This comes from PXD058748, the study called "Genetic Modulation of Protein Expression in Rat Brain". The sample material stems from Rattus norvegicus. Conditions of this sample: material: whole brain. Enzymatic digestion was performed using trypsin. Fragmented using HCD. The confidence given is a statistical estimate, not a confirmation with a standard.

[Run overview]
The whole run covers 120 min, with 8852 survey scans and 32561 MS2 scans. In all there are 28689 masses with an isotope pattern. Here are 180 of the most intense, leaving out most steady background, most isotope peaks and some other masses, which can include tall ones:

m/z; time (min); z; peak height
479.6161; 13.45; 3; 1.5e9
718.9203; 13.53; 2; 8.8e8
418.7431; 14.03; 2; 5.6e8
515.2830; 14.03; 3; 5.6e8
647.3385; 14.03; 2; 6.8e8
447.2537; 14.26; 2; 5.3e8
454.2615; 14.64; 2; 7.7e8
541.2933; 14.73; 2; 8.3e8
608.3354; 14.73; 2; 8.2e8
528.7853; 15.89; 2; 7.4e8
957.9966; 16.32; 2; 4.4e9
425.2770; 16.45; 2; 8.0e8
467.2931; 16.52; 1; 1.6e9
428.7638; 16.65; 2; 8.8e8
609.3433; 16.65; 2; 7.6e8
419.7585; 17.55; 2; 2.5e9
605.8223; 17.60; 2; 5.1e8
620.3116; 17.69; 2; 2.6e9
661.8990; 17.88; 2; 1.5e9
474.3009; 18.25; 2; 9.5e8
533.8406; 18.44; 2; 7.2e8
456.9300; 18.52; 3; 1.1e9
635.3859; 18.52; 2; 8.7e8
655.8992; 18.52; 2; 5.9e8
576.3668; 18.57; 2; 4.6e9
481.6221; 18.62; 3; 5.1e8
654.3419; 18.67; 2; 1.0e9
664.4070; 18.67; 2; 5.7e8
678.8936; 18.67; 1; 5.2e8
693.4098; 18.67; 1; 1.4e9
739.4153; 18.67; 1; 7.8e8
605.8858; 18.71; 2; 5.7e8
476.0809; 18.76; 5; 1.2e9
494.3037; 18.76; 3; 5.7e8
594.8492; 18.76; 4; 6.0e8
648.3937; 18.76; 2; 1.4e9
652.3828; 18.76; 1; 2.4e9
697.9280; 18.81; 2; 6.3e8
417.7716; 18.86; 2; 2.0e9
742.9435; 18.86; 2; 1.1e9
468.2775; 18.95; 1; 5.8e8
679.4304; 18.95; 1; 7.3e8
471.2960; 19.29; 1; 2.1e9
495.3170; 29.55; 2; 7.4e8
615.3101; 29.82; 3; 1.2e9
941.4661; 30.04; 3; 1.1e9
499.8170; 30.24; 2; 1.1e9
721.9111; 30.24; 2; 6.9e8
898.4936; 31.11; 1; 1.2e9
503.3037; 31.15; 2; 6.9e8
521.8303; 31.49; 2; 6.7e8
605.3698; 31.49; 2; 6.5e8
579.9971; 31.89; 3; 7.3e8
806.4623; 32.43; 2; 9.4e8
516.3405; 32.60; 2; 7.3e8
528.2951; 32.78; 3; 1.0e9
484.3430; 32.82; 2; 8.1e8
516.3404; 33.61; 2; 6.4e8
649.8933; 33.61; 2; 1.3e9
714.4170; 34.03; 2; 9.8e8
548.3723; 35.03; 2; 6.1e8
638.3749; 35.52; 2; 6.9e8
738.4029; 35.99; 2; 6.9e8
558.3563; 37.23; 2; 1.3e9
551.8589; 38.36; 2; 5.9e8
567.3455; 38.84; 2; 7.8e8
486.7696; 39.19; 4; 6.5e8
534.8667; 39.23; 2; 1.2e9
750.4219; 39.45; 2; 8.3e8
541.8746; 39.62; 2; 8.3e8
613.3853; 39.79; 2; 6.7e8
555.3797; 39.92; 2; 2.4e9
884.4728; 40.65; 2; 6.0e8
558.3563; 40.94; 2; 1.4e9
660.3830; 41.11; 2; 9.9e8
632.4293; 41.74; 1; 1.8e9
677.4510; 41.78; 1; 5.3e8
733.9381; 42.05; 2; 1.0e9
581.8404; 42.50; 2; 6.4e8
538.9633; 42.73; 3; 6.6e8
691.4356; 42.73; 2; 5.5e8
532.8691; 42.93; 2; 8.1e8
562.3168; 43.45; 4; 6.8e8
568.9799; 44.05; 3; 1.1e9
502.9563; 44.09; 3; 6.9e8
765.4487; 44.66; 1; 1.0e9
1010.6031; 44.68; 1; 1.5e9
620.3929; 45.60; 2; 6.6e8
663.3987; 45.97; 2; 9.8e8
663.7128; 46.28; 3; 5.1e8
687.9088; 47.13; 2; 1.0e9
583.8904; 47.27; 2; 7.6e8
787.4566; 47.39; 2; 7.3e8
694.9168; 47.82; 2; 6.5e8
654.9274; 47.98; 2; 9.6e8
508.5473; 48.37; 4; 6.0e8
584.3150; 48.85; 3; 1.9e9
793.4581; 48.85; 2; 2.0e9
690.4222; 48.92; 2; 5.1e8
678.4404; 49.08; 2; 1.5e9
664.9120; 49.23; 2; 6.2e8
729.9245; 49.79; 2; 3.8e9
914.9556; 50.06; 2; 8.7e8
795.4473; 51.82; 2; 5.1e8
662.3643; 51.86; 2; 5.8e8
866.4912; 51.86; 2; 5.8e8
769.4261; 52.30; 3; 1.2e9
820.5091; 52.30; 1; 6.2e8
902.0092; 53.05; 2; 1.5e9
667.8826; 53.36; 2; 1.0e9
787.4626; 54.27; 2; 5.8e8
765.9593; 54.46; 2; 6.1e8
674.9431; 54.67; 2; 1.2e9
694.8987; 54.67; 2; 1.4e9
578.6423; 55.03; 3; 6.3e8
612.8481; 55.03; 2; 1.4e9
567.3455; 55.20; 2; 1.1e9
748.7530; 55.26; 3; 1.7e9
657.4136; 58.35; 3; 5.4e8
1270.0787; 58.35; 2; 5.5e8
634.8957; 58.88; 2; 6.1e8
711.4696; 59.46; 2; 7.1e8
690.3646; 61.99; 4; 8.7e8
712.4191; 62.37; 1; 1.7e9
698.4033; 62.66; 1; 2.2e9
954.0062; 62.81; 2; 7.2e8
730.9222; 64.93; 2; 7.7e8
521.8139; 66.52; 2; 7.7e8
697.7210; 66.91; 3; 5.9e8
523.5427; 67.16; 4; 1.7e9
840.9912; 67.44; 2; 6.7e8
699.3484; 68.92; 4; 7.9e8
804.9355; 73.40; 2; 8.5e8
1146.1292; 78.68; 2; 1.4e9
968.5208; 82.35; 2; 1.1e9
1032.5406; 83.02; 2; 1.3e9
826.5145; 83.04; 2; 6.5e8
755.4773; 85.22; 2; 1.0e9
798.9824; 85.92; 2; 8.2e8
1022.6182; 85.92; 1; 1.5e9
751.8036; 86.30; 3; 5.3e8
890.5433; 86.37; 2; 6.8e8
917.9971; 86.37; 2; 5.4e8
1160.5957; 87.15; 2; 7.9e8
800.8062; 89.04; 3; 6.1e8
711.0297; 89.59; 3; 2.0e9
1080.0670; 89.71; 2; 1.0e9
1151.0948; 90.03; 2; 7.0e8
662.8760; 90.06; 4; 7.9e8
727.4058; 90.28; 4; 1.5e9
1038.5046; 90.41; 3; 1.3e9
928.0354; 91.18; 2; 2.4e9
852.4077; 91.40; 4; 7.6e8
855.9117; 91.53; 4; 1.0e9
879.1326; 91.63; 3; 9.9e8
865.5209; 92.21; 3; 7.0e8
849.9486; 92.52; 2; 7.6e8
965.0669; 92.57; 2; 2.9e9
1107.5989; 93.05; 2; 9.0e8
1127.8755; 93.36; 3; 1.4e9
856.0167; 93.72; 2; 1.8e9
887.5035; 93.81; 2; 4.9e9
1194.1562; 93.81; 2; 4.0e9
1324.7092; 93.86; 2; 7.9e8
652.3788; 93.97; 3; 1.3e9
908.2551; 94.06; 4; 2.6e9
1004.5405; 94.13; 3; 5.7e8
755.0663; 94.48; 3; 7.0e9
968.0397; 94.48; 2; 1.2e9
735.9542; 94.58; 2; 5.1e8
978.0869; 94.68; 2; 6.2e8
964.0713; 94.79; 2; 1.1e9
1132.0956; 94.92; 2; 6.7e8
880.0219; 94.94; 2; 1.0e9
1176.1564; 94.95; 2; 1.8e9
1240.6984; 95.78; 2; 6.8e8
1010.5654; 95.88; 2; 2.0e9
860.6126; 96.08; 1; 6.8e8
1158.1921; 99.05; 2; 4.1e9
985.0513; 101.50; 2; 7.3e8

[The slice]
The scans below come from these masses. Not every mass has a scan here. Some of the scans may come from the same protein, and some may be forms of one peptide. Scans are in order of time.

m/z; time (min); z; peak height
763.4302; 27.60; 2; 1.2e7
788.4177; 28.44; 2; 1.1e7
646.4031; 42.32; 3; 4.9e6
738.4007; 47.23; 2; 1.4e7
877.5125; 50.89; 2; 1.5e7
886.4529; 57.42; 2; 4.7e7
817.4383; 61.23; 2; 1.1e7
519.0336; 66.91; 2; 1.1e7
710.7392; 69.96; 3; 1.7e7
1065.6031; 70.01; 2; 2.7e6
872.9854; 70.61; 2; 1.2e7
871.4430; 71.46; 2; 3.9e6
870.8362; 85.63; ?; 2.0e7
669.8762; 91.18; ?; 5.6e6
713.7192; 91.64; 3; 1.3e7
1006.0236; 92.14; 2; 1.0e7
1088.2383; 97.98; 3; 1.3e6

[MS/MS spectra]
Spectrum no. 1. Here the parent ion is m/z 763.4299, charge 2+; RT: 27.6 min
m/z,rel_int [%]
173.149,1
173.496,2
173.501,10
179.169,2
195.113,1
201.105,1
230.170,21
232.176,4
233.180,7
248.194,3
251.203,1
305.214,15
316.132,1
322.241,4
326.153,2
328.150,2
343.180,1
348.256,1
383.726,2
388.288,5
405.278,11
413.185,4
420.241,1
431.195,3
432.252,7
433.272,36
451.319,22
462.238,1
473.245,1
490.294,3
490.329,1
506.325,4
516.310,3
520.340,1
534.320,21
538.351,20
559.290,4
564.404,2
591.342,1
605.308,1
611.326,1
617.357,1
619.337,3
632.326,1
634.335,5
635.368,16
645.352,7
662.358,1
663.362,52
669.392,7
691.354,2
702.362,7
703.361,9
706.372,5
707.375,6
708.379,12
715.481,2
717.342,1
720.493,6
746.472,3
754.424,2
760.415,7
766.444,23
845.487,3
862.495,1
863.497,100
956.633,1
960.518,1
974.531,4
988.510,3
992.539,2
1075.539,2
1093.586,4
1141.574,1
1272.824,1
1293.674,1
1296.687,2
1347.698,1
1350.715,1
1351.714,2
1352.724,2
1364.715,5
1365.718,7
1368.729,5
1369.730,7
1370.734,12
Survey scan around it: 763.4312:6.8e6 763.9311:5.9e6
Peptide candidates:
#1 [TMTpro]-QTEPPMSK[TMTpro], probability 0.99
From: MAP7 domain-containing protein 2 (Map7d2, D4A4L4)
Peak assignments: [(451.32, "y1"), (538.35, "y2"), (669.39, "y3"), (766.44, "y4"), (383.73, "y4++"), (863.50, "y5"), (432.25, "y5++"), (992.54, "y6"), (1093.59, "y7"), (433.27, "b1"), (534.32, "b2"), (663.36, "b3"), (760.42, "b4"), (988.51, "b6"), (1075.54, "b7"), (520.34, "y2-H2O"), (845.49, "y5-H2O"), (974.53, "y6-H2O"), (516.31, "b2-H2O"), (645.35, "b3-H2O"), (405.28, "a1"), (506.33, "a2"), (635.37, "a3"), (960.52, "a6"), (754.42, "precursor-H2O++"), (195.11, "PP internal"), (316.13, "PMS internal"), (326.15, "PPM internal"), (328.15, "TEP internal"), (413.19, "PPMS internal"), (305.21, "intact tag")]

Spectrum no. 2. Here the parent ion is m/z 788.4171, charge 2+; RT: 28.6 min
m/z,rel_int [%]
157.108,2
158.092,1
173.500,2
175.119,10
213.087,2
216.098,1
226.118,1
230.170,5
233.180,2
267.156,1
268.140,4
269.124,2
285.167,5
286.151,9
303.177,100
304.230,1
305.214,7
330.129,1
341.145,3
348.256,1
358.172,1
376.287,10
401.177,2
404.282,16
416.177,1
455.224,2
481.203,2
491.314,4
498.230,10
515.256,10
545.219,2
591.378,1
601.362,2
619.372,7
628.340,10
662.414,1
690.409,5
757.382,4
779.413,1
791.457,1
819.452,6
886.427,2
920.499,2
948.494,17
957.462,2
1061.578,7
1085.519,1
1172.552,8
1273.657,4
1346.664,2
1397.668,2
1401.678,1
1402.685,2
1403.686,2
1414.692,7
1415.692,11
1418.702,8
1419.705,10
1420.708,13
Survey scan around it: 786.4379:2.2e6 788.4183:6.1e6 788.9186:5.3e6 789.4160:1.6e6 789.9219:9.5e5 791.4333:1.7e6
Peptide candidates:
#1 [TMTpro]-VSQAEEIPDQR, probability 0.99
From: Calmodulin-regulated spectrin-associated protein 1 (Camsap1, D3Z8E6)
Peak assignments: [(175.12, "y1"), (303.18, "y2"), (515.26, "y4"), (628.34, "y5"), (757.38, "y6"), (886.43, "y7"), (957.46, "y8"), (1085.52, "y9"), (1172.55, "y10"), (404.28, "b1"), (491.31, "b2"), (619.37, "b3"), (690.41, "b4"), (819.45, "b5"), (948.49, "b6"), (1061.58, "b7"), (1273.66, "b9"), (157.11, "y1-H2O"), (158.09, "y1-NH3"), (285.17, "y2-H2O"), (286.15, "y2-NH3"), (401.18, "y3-NH3"), (498.23, "y4-NH3"), (601.36, "b3-H2O"), (376.29, "a1"), (591.38, "a3"), (662.41, "a4"), (791.46, "a5"), (920.50, "a6"), (779.41, "precursor-H2O++"), (213.09, "PD internal"), (216.10, "SQ internal"), (330.13, "AEE internal"), (341.15, "PDQ internal"), (416.18, "SQAE internal"), (305.21, "intact tag")]

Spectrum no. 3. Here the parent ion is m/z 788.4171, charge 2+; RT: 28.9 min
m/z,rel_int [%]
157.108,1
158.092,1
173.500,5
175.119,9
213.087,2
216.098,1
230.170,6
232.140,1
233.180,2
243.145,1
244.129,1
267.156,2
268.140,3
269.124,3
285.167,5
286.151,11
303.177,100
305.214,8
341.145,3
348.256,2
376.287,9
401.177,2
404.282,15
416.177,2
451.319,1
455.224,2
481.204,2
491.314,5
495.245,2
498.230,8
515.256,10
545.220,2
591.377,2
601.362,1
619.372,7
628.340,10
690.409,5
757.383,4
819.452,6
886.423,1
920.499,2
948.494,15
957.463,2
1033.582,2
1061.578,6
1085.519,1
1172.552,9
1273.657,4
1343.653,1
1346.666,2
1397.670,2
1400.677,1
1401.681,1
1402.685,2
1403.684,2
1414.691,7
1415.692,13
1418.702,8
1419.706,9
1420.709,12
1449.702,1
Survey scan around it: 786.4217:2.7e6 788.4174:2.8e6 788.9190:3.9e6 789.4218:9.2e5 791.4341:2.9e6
Same precursor as scan 2 and at about the same time. Recurring here: that scan's y2, y4, y5, y6, y7, y8, y9 and y10.
Peptide candidates:
#1 [TMTpro]-VSQAEEIPDQR, probability 0.99
From: Calmodulin-regulated spectrin-associated protein 1 (Camsap1, D3Z8E6)
Peak assignments: [(175.12, "y1"), (303.18, "y2"), (515.26, "y4"), (628.34, "y5"), (757.38, "y6"), (886.42, "y7"), (957.46, "y8"), (1085.52, "y9"), (1172.55, "y10"), (404.28, "b1"), (491.31, "b2"), (619.37, "b3"), (690.41, "b4"), (819.45, "b5"), (948.49, "b6"), (1061.58, "b7"), (1273.66, "b9"), (157.11, "y1-H2O"), (158.09, "y1-NH3"), (285.17, "y2-H2O"), (286.15, "y2-NH3"), (401.18, "y3-NH3"), (498.23, "y4-NH3"), (601.36, "b3-H2O"), (376.29, "a1"), (591.38, "a3"), (920.50, "a6"), (1033.58, "a7"), (213.09, "PD internal"), (216.10, "SQ internal"), (341.15, "PDQ internal"), (416.18, "SQAE internal"), (305.21, "intact tag")]

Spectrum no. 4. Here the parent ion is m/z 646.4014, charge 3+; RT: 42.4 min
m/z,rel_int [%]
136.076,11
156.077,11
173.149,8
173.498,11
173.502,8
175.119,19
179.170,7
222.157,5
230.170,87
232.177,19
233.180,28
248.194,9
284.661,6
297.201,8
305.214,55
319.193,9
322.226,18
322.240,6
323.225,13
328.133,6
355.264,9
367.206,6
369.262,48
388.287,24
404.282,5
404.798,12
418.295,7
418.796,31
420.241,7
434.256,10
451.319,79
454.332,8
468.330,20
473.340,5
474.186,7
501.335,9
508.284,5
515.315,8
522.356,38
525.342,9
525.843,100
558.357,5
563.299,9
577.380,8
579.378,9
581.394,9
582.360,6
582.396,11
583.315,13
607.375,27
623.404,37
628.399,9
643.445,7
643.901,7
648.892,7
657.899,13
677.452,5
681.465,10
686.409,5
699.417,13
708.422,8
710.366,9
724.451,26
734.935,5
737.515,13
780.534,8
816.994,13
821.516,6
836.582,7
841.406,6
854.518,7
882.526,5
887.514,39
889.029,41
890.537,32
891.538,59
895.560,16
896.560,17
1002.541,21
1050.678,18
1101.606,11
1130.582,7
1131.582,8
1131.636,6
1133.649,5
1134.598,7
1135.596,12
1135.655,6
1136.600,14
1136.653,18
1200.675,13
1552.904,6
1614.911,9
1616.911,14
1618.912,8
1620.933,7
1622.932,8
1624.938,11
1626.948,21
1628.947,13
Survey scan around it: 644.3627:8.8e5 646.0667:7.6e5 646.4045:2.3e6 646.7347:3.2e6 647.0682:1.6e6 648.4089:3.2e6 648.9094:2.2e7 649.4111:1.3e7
Peptide candidates:
#1 [TMTpro]-K[TMTpro]VVDYTTAK[TMTpro], probability 0.99
From: Ras-related protein Rab-1A (Rab1A, Q6NYB7)
Peak assignments: [(451.32, "y1"), (522.36, "y2"), (623.40, "y3"), (724.45, "y4"), (887.51, "y5"), (1002.54, "y6"), (1101.61, "y7"), (1200.68, "y8"), (737.52, "b1"), (369.26, "b1++"), (836.58, "b2"), (418.80, "b2++"), (468.33, "b3++"), (1050.68, "b4"), (525.84, "b4++"), (607.38, "b5++"), (657.90, "b6++"), (708.42, "b7++"), (648.89, "b6-H2O++"), (699.42, "b7-H2O++"), (734.94, "b8-H2O++"), (136.08, "Imm-Y"), (305.21, "intact tag")]

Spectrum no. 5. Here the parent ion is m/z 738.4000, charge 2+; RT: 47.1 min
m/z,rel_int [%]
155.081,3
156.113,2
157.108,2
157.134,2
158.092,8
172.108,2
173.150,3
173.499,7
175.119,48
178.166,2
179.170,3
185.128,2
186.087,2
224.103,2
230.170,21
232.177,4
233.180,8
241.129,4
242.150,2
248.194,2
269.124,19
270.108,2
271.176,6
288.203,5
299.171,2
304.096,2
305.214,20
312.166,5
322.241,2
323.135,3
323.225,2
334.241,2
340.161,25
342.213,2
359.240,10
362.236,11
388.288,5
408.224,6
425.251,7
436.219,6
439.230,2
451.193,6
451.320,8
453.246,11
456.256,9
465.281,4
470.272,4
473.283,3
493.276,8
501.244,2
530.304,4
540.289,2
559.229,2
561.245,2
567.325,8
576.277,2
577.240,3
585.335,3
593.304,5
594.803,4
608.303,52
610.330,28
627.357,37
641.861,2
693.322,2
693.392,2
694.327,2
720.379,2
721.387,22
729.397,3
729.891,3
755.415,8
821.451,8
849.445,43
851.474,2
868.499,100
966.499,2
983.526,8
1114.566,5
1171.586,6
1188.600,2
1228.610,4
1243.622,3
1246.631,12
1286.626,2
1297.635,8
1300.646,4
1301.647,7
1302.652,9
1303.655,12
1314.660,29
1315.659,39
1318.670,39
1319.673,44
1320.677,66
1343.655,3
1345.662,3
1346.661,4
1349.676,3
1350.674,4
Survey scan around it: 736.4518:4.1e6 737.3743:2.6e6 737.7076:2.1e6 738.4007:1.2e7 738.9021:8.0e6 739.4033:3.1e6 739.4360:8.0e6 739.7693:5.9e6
Peptide candidates:
#1 [TMTpro]-GMDLQPGNALR, probability 0.99
From: Leucine rich repeat containing 47 (Lrrc47, F1LT49)
Peak assignments: [(175.12, "y1"), (288.20, "y2"), (359.24, "y3"), (473.28, "y4"), (530.30, "y5"), (627.36, "y6"), (755.42, "y7"), (868.50, "y8"), (983.53, "y9"), (1114.57, "y10"), (362.24, "b1"), (493.28, "b2"), (608.30, "b3"), (721.39, "b4"), (849.45, "b5"), (1188.60, "b9"), (157.11, "y1-H2O"), (158.09, "y1-NH3"), (271.18, "y2-NH3"), (342.21, "y3-NH3"), (456.26, "y4-NH3"), (610.33, "y6-NH3"), (851.47, "y8-NH3"), (966.50, "y9-NH3"), (334.24, "a1"), (465.28, "a2"), (693.39, "a4"), (821.45, "a5"), (729.40, "precursor-H2O++"), (729.89, "precursor-NH3++"), (155.08, "PG internal"), (157.13, "AL-CO internal"), (185.13, "AL internal"), (186.09, "NA internal"), (242.15, "LQ internal"), (269.12, "PGN internal"), (299.17, "NAL internal"), (340.16, "PGNA internal"), (453.25, "PGNAL internal"), (305.21, "intact tag")]

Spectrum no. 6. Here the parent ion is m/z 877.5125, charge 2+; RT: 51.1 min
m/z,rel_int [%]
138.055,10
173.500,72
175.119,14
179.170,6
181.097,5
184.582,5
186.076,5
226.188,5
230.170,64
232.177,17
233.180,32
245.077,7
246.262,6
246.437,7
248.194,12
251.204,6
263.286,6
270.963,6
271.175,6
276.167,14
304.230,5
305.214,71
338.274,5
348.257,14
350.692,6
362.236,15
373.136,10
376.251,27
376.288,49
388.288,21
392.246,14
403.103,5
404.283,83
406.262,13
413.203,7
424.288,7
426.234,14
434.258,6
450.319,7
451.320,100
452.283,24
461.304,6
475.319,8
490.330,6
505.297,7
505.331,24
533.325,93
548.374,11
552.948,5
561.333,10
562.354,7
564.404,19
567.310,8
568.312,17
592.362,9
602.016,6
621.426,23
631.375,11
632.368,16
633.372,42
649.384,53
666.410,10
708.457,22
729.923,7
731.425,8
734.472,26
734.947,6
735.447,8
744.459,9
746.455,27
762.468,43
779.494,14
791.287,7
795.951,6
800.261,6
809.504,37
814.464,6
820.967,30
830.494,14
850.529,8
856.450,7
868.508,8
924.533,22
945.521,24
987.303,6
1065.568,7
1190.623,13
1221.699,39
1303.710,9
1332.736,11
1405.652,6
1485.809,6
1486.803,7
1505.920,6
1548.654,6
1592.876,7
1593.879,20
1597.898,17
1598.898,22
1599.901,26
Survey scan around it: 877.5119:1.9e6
Peptide candidates:
#1 [TMTpro]-VEPTVDTSGIK[TMTpro], probability 0.99
From: Filamin B (Flnb, A0A0G2JXT8)
Peak assignments: [(451.32, "y1"), (564.40, "y2"), (621.43, "y3"), (708.46, "y4"), (809.50, "y5"), (924.53, "y6"), (1221.70, "y9"), (404.28, "b1"), (533.33, "b2"), (731.43, "b4"), (830.49, "b5"), (945.52, "b6"), (1190.62, "b9"), (1303.71, "b10"), (1332.74, "y10-H2O"), (376.29, "a1"), (505.33, "a2"), (868.51, "precursor-H2O++"), (413.20, "PTVD internal"), (305.21, "intact tag")]

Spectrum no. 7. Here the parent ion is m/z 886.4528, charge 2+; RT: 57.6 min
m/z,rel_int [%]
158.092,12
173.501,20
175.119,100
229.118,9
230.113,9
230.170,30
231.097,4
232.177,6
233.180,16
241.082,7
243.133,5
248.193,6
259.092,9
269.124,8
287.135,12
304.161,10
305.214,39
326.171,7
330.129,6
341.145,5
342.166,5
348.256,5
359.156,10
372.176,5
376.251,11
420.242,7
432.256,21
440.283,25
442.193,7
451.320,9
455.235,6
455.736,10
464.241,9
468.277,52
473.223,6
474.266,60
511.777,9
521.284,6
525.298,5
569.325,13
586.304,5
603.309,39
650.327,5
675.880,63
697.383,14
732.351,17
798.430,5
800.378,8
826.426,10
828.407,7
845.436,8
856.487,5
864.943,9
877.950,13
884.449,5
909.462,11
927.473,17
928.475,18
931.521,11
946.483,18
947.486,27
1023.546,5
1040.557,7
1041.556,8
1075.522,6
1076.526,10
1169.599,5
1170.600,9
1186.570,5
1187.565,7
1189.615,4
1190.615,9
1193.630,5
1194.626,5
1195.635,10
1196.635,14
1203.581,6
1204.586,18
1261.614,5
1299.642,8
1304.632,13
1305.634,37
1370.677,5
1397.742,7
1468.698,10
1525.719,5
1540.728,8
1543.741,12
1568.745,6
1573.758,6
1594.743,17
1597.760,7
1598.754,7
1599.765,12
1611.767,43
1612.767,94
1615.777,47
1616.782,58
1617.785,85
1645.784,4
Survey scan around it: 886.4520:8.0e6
Peptide candidates:
#1 [TMTpro]-YTQETIEEAVER, probability 0.99
From: von Willebrand factor A domain-containing protein 5A (Vwa5a, Q75WE7)
Peak assignments: [(175.12, "y1"), (304.16, "y2"), (474.27, "y4"), (603.31, "y5"), (732.35, "y6"), (845.44, "y7"), (946.48, "y8"), (1075.52, "y9"), (1203.58, "y10"), (1304.63, "y11"), (468.28, "b1"), (569.33, "b2"), (697.38, "b3"), (826.43, "b4"), (927.47, "b5"), (1040.56, "b6"), (1169.60, "b7"), (158.09, "y1-NH3"), (287.14, "y2-NH3"), (828.41, "y7-NH3"), (928.48, "y8-H2O"), (909.46, "b5-H2O"), (440.28, "a1"), (798.43, "a4"), (330.13, "EEA internal"), (341.15, "TQE-H2O internal"), (359.16, "TQE internal"), (372.18, "IEE internal"), (473.22, "ETIE internal"), (305.21, "intact tag"), (1041.56, "b6 M+1")]

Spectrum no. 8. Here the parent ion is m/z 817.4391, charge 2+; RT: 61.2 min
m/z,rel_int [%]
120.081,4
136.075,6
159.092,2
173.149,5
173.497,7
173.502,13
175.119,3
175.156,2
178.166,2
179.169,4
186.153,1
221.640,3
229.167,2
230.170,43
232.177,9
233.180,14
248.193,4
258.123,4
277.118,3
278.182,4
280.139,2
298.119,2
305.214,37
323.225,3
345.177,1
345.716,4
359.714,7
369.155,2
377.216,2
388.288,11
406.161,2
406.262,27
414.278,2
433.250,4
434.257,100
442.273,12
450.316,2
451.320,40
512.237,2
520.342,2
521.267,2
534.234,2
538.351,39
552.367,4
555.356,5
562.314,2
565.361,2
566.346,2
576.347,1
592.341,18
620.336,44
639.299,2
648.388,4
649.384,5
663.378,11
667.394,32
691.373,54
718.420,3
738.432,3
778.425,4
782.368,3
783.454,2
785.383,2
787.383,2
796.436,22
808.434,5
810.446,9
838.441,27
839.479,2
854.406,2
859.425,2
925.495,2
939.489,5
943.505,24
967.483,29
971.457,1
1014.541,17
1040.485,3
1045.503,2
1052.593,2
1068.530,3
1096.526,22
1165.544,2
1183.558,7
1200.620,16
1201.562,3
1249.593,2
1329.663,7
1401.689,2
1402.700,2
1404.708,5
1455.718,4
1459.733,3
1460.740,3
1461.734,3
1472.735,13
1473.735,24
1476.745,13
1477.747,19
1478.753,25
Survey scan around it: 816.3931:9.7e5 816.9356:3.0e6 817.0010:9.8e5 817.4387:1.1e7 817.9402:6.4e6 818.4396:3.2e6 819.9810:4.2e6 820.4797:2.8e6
Peptide candidates:
#1 [TMTpro]-EWAFEESK[TMTpro], probability 0.99
From: L-aminoadipate-semialdehyde dehydrogenase-phosphopantetheinyl transferase (Aasdhppt, B2RYJ4)
Peak assignments: [(451.32, "y1"), (538.35, "y2"), (667.39, "y3"), (796.44, "y4"), (943.51, "y5"), (1014.54, "y6"), (1200.62, "y7"), (434.26, "b1"), (620.34, "b2"), (691.37, "b3"), (838.44, "b4"), (967.48, "b5"), (1096.53, "b6"), (1183.56, "b7"), (520.34, "y2-H2O"), (649.38, "y3-H2O"), (778.43, "y4-H2O"), (925.50, "y5-H2O"), (1165.54, "b7-H2O"), (406.26, "a1"), (592.34, "a2"), (663.38, "a3"), (810.45, "a4"), (939.49, "a5"), (1068.53, "a6"), (808.43, "precursor-H2O++"), (258.12, "WA internal"), (277.12, "FE internal"), (406.16, "FEE internal"), (534.23, "WAFE internal"), (120.08, "Imm-F"), (159.09, "Imm-W"), (305.21, "intact tag")]

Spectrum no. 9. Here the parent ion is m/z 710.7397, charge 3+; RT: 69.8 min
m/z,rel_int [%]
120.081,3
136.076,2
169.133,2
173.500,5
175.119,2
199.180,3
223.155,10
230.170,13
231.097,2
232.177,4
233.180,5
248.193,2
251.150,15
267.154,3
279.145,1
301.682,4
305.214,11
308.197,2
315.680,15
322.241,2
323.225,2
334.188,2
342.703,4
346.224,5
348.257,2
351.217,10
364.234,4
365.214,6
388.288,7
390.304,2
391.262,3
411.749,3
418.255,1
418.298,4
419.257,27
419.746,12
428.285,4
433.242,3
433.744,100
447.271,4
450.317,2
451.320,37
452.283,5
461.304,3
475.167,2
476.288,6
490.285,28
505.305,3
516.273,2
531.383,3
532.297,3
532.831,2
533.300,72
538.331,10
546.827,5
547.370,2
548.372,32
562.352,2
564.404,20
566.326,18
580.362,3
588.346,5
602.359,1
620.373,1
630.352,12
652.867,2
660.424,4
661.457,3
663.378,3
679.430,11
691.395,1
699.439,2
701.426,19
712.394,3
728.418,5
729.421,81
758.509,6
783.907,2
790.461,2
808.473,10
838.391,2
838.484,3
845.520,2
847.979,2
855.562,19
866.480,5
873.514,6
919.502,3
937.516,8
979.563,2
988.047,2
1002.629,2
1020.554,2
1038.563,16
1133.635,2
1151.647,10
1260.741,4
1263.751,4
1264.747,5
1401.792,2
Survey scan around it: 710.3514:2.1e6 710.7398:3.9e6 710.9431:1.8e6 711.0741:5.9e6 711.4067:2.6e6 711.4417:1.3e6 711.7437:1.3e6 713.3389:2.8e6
Peptide candidates:
#1 [TMTpro]-NNPVHLITEEDLK[TMTpro], probability 0.99
From: E3 UFM1-protein ligase 1 (Ufl1, B2GV24)
Peak assignments: [(451.32, "y1"), (564.40, "y2"), (679.43, "y3"), (808.47, "y4"), (937.52, "y5"), (1038.56, "y6"), (1151.65, "y7"), (1401.79, "y9"), (419.26, "b1"), (533.30, "b2"), (630.35, "b3"), (729.42, "b4"), (866.48, "b5"), (433.74, "b5++"), (979.56, "b6"), (490.29, "b6++"), (546.83, "b7++"), (783.91, "b11++"), (790.46, "y4-H2O"), (919.50, "y5-H2O"), (1020.55, "y6-H2O"), (1133.64, "y7-H2O"), (516.27, "b2-NH3"), (712.39, "b4-NH3"), (588.35, "b8-H2O++"), (652.87, "b9-H2O++"), (391.26, "a1"), (505.31, "a2"), (602.36, "a3"), (701.43, "a4"), (838.48, "a5"), (223.16, "HL-CO internal"), (231.10, "TE internal"), (251.15, "HL internal"), (334.19, "PVH internal"), (364.23, "HLI internal"), (447.27, "PVHL internal"), (475.17, "TEED internal"), (305.21, "intact tag")]

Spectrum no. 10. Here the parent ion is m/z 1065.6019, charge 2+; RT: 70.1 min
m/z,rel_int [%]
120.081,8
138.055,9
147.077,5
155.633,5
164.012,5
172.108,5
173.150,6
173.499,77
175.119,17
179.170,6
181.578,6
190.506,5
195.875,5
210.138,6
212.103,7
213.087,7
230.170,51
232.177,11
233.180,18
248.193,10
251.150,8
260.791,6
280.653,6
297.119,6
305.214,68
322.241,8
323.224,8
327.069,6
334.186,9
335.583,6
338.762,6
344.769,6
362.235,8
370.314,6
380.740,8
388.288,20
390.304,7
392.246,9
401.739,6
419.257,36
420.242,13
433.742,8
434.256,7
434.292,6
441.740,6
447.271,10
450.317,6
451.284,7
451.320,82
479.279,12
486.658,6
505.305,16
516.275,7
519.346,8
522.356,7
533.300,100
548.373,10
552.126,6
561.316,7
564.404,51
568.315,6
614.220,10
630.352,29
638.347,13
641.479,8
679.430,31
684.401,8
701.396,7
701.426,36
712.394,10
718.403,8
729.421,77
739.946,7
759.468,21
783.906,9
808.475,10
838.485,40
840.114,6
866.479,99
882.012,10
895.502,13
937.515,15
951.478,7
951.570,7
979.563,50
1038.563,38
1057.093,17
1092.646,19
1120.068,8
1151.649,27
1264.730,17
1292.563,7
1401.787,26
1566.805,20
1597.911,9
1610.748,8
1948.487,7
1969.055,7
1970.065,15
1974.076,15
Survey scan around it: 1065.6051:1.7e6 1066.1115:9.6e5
Same neutral mass as scan 9, at another charge and at about the same time. Recurring here: scan 9's y1, y2, y3, y4, y5, y6, y7 and y9.
Peptide candidates:
#1 [TMTpro]-NNPVHLITEEDLK[TMTpro], probability 0.99
From: E3 UFM1-protein ligase 1 (Ufl1, B2GV24)
Peak assignments: [(451.32, "y1"), (564.40, "y2"), (679.43, "y3"), (808.48, "y4"), (937.52, "y5"), (1038.56, "y6"), (1151.65, "y7"), (1264.73, "y8"), (1401.79, "y9"), (701.40, "y9++"), (1597.91, "y11"), (419.26, "b1"), (533.30, "b2"), (630.35, "b3"), (729.42, "b4"), (866.48, "b5"), (979.56, "b6"), (1092.65, "b7"), (1566.81, "b11"), (783.91, "b11++"), (434.29, "y1-NH3"), (516.28, "b2-NH3"), (712.39, "b4-NH3"), (505.31, "a2"), (701.43, "a4"), (838.49, "a5"), (951.57, "a6"), (1057.09, "precursor-NH3++"), (212.10, "NP internal"), (251.15, "HL internal"), (334.19, "PVH internal"), (447.27, "PVHL internal"), (305.21, "intact tag")]

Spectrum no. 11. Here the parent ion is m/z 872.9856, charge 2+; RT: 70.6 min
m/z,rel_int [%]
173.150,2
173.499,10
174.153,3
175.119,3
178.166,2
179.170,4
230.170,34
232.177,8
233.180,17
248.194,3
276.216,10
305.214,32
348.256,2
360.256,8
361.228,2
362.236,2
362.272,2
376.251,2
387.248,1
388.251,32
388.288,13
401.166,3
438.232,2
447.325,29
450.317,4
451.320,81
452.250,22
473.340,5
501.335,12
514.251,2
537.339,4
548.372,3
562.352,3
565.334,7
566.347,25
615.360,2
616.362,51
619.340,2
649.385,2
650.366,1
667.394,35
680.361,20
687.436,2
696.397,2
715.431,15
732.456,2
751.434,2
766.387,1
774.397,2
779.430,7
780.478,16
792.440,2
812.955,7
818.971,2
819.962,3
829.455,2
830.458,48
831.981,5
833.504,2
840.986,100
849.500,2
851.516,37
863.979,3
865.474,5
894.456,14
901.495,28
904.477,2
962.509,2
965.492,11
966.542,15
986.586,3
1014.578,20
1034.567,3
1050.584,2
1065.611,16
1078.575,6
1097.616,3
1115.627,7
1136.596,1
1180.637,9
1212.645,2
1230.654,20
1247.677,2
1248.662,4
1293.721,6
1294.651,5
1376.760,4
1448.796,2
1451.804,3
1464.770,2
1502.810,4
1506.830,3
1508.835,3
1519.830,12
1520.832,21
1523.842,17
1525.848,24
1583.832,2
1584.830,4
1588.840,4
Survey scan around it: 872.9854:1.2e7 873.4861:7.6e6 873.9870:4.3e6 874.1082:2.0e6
Peptide candidates:
#1 [TMTpro]-M[Oxidation]IDVDALTDK[TMTpro], probability 0.99
From: Xaa-Pro aminopeptidase 1 (Xpnpep1, O54975)
Peak assignments: [(451.32, "y1"), (566.35, "y2"), (667.39, "y3"), (780.48, "y4"), (851.52, "y5"), (966.54, "y6"), (1065.61, "y7"), (1180.64, "y8"), (1293.72, "y9"), (452.25, "b1"), (565.33, "b2"), (680.36, "b3"), (779.43, "b4"), (894.46, "b5"), (965.49, "b6"), (1078.58, "b7"), (1294.65, "b9"), (649.39, "y3-H2O"), (650.37, "y3-NH3"), (833.50, "y5-H2O"), (501.34, "b2-CH4SO"), (616.36, "b3-CH4SO"), (715.43, "b4-CH4SO"), (830.46, "b5-CH4SO"), (901.50, "b6-CH4SO"), (1014.58, "b7-CH4SO"), (1115.63, "b8-CH4SO"), (1230.65, "b9-CH4SO"), (537.34, "a2"), (751.43, "a4"), (1050.58, "a7"), (840.99, "precursor-CH4SO++"), (863.98, "precursor-H2O++"), (401.17, "DVDA internal"), (305.21, "intact tag")]

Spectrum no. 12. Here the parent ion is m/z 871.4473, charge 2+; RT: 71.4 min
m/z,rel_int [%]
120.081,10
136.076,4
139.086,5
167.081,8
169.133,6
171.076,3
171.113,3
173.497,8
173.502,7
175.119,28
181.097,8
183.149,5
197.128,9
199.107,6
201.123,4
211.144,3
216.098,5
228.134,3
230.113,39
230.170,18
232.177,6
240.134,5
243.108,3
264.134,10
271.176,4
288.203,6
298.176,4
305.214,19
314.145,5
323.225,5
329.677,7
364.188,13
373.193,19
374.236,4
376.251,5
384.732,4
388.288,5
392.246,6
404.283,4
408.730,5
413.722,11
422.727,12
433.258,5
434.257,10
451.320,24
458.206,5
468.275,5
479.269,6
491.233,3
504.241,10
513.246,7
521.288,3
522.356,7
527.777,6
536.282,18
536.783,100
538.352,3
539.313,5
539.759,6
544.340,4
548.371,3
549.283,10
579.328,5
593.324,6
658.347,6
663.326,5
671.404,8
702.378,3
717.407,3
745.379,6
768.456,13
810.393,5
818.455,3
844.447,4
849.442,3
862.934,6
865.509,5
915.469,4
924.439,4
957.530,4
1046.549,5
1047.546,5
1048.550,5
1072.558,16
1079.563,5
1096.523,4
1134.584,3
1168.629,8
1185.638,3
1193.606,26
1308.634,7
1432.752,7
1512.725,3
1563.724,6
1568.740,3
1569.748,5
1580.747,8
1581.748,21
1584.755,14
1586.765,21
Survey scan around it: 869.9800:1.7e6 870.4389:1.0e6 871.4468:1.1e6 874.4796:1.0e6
Peptide candidates:
#1 [TMTpro]-EDNFNTAMQVLR, probability 0.99
From: Exosome RNA helicase MTR4 (Mtrex, A0A8I5ZXU0)
Peak assignments: [(175.12, "y1"), (288.20, "y2"), (717.41, "y6"), (818.46, "y7"), (1079.56, "y9"), (1193.61, "y10"), (1308.63, "y11"), (434.26, "b1"), (549.28, "b2"), (663.33, "b3"), (810.39, "b4"), (924.44, "b5"), (1096.52, "b7"), (271.18, "y2-NH3"), (915.47, "y8-NH3"), (521.29, "a2"), (862.93, "precursor-NH3++"), (120.08, "Imm-F"), (305.21, "intact tag")]

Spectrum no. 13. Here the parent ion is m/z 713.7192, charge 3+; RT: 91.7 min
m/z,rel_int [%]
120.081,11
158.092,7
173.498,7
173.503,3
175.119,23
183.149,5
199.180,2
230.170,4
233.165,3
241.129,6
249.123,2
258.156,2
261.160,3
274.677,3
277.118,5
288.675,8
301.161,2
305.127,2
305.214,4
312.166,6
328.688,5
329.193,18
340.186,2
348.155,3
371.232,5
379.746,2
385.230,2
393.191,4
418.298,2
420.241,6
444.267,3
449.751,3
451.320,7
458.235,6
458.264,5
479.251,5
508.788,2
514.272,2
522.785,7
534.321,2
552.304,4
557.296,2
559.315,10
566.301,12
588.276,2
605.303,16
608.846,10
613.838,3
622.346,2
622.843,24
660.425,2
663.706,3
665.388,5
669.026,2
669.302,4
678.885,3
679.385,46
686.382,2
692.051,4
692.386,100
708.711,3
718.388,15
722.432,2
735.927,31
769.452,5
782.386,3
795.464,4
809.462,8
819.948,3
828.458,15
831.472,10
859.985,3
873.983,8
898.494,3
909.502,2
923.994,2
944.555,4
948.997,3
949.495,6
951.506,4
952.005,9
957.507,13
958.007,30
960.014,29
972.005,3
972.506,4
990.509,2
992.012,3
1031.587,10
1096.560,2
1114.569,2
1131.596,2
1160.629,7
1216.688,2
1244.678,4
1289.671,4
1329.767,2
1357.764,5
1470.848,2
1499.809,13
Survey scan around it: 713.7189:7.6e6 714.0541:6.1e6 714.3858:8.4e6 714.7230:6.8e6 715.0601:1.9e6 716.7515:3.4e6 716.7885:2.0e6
Peptide candidates:
#1 [TMTpro]-DRPIEESLLLFEAM[Oxidation]R, probability 0.99
From: Glutamine--tRNA ligase (Qars1, Q66H61)
Peak assignments: [(175.12, "y1"), (393.19, "y3"), (669.30, "y5"), (782.39, "y6"), (420.24, "b1"), (288.68, "b2++"), (458.26, "b5++"), (522.79, "b6++"), (1131.60, "b7"), (566.30, "b7++"), (1244.68, "b8"), (622.84, "b8++"), (1357.76, "b9"), (679.39, "b9++"), (1470.85, "b10"), (735.93, "b10++"), (809.46, "b11++"), (873.98, "b12++"), (909.50, "b13++"), (158.09, "y1-NH3"), (258.16, "y2-CH4SO"), (305.13, "y2-NH3"), (329.19, "y3-CH4SO"), (458.24, "y4-CH4SO"), (605.30, "y5-CH4SO"), (718.39, "y6-CH4SO"), (831.47, "y7-CH4SO"), (944.56, "y8-CH4SO"), (1031.59, "y9-CH4SO"), (1160.63, "y10-CH4SO"), (1289.67, "y11-CH4SO"), (1499.81, "y13-CH4SO"), (559.32, "b2-NH3"), (328.69, "b3-NH3++"), (769.45, "b4-NH3"), (385.23, "b4-NH3++"), (898.49, "b5-NH3"), (449.75, "b5-NH3++"), (514.27, "b6-NH3++"), (1114.57, "b7-NH3"), (557.30, "b7-H2O++"), (613.84, "b8-H2O++"), (1216.69, "a8"), (1329.77, "a9"), (692.39, "precursor-CH4SO+++"), (340.19, "PIE internal"), (348.16, "FEA internal"), (120.08, "Imm-F"), (305.21, "intact tag")]

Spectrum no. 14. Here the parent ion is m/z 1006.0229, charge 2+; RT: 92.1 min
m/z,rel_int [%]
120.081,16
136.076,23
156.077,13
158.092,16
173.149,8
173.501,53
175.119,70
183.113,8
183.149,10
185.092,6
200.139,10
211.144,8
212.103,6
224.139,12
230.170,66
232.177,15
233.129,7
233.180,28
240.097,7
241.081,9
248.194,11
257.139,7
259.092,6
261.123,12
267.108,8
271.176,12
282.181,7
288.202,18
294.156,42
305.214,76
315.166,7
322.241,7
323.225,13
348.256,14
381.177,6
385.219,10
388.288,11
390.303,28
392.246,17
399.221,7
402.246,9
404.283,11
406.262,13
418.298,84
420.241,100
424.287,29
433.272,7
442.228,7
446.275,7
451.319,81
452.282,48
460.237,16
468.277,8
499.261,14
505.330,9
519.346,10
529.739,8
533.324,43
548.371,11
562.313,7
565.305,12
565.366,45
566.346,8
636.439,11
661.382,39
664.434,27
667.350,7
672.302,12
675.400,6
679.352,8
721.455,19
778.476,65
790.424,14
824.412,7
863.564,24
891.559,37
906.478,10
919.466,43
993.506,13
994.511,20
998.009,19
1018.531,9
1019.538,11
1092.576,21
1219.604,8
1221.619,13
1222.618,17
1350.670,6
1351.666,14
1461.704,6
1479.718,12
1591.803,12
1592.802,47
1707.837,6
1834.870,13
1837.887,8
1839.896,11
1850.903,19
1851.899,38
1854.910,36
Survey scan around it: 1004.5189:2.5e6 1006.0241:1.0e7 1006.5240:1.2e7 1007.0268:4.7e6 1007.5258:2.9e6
Peptide candidates:
#1 [TMTpro]-DLQEEVSNLYNNIR, probability 0.99
From: E3 UFM1-protein ligase 1 (Ufl1, B2GV24)
Peak assignments: [(175.12, "y1"), (288.20, "y2"), (402.25, "y3"), (679.35, "y5"), (906.48, "y7"), (993.51, "y8"), (1092.58, "y9"), (1221.62, "y10"), (1350.67, "y11"), (1591.80, "y13"), (420.24, "b1"), (533.32, "b2"), (661.38, "b3"), (790.42, "b4"), (919.47, "b5"), (1018.53, "b6"), (1219.60, "b8"), (158.09, "y1-NH3"), (271.18, "y2-NH3"), (385.22, "y3-NH3"), (499.26, "y4-NH3"), (1461.70, "y12-NH3"), (392.25, "a1"), (505.33, "a2"), (315.17, "SNL internal"), (136.08, "Imm-Y"), (305.21, "intact tag"), (1019.54, "b6 M+1"), (1222.62, "y10 M+1")]

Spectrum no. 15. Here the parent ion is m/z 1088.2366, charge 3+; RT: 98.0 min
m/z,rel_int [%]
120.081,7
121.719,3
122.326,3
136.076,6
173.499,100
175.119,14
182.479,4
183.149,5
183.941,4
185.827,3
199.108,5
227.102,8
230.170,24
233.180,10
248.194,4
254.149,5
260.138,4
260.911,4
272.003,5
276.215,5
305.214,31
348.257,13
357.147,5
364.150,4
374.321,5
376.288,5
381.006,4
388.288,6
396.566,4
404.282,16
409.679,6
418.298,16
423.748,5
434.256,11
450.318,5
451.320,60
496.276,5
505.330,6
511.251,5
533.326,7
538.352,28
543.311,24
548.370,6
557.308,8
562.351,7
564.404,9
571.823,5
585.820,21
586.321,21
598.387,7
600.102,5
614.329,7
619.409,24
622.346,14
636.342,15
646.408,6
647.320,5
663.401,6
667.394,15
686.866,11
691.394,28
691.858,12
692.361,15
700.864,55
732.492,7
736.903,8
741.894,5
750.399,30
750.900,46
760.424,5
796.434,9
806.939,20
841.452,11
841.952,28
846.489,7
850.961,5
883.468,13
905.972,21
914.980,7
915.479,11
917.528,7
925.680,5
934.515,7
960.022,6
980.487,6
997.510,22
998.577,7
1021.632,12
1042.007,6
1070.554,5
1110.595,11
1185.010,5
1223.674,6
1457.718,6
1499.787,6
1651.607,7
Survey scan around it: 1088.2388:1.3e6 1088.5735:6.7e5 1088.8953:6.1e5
Peptide candidates:
#1 [TMTpro]-VTGEPEM[Oxidation]IGTEVISEFLINSEESK[TMTpro], probability 0.99
From: Trafficking protein particle complex subunit 8 (Trappc8, F1M9W9)
Peak assignments: [(451.32, "y1"), (538.35, "y2"), (667.39, "y3"), (796.43, "y4"), (883.47, "y5"), (997.51, "y6"), (1110.60, "y7"), (1223.67, "y8"), (1499.79, "y10"), (750.40, "y10++"), (404.28, "b1"), (505.33, "b2"), (562.35, "b3"), (691.39, "b4"), (980.49, "y6-NH3"), (841.45, "y12-H2O++"), (376.29, "a1"), (663.40, "a4"), (364.15, "SEF internal"), (120.08, "Imm-F"), (305.21, "intact tag"), (750.90, "y10++ M+1")]

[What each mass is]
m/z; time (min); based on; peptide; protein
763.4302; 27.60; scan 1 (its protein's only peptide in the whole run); [TMTpro]-QTEPPMSK[TMTpro]; Map7d2 (rests on one peptide)
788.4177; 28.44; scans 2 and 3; [TMTpro]-VSQAEEIPDQR; Camsap1
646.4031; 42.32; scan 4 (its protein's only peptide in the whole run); [TMTpro]-K[TMTpro]VVDYTTAK[TMTpro]; Rab1A (rests on one peptide)
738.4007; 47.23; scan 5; [TMTpro]-GMDLQPGNALR; Lrrc47
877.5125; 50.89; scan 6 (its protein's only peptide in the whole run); [TMTpro]-VEPTVDTSGIK[TMTpro]; Flnb (rests on one peptide)
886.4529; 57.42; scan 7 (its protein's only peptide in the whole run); [TMTpro]-YTQETIEEAVER; Vwa5a (rests on one peptide)
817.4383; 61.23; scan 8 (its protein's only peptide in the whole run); [TMTpro]-EWAFEESK[TMTpro]; Aasdhppt (rests on one peptide)
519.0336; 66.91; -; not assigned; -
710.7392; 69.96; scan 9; [TMTpro]-NNPVHLITEEDLK[TMTpro]; Ufl1
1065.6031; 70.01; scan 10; [TMTpro]-NNPVHLITEEDLK[TMTpro]; Ufl1
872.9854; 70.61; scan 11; [TMTpro]-M[Oxidation]IDVDALTDK[TMTpro]; Xpnpep1
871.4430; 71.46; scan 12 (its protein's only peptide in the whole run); [TMTpro]-EDNFNTAMQVLR; Mtrex (rests on one peptide)
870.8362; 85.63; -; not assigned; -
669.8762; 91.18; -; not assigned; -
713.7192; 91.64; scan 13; [TMTpro]-DRPIEESLLLFEAM[Oxidation]R; Qars1
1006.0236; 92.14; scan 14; [TMTpro]-DLQEEVSNLYNNIR; Ufl1
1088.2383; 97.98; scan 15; [TMTpro]-VTGEPEM[Oxidation]IGTEVISEFLINSEESK[TMTpro]; Trappc8

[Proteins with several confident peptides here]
- Scans 9, 10 and 14: 2 peptides of E3 UFM1-protein ligase 1 (Ufl1, B2GV24). These scans cover residues 390-402 and 538-551 of its 793 residues.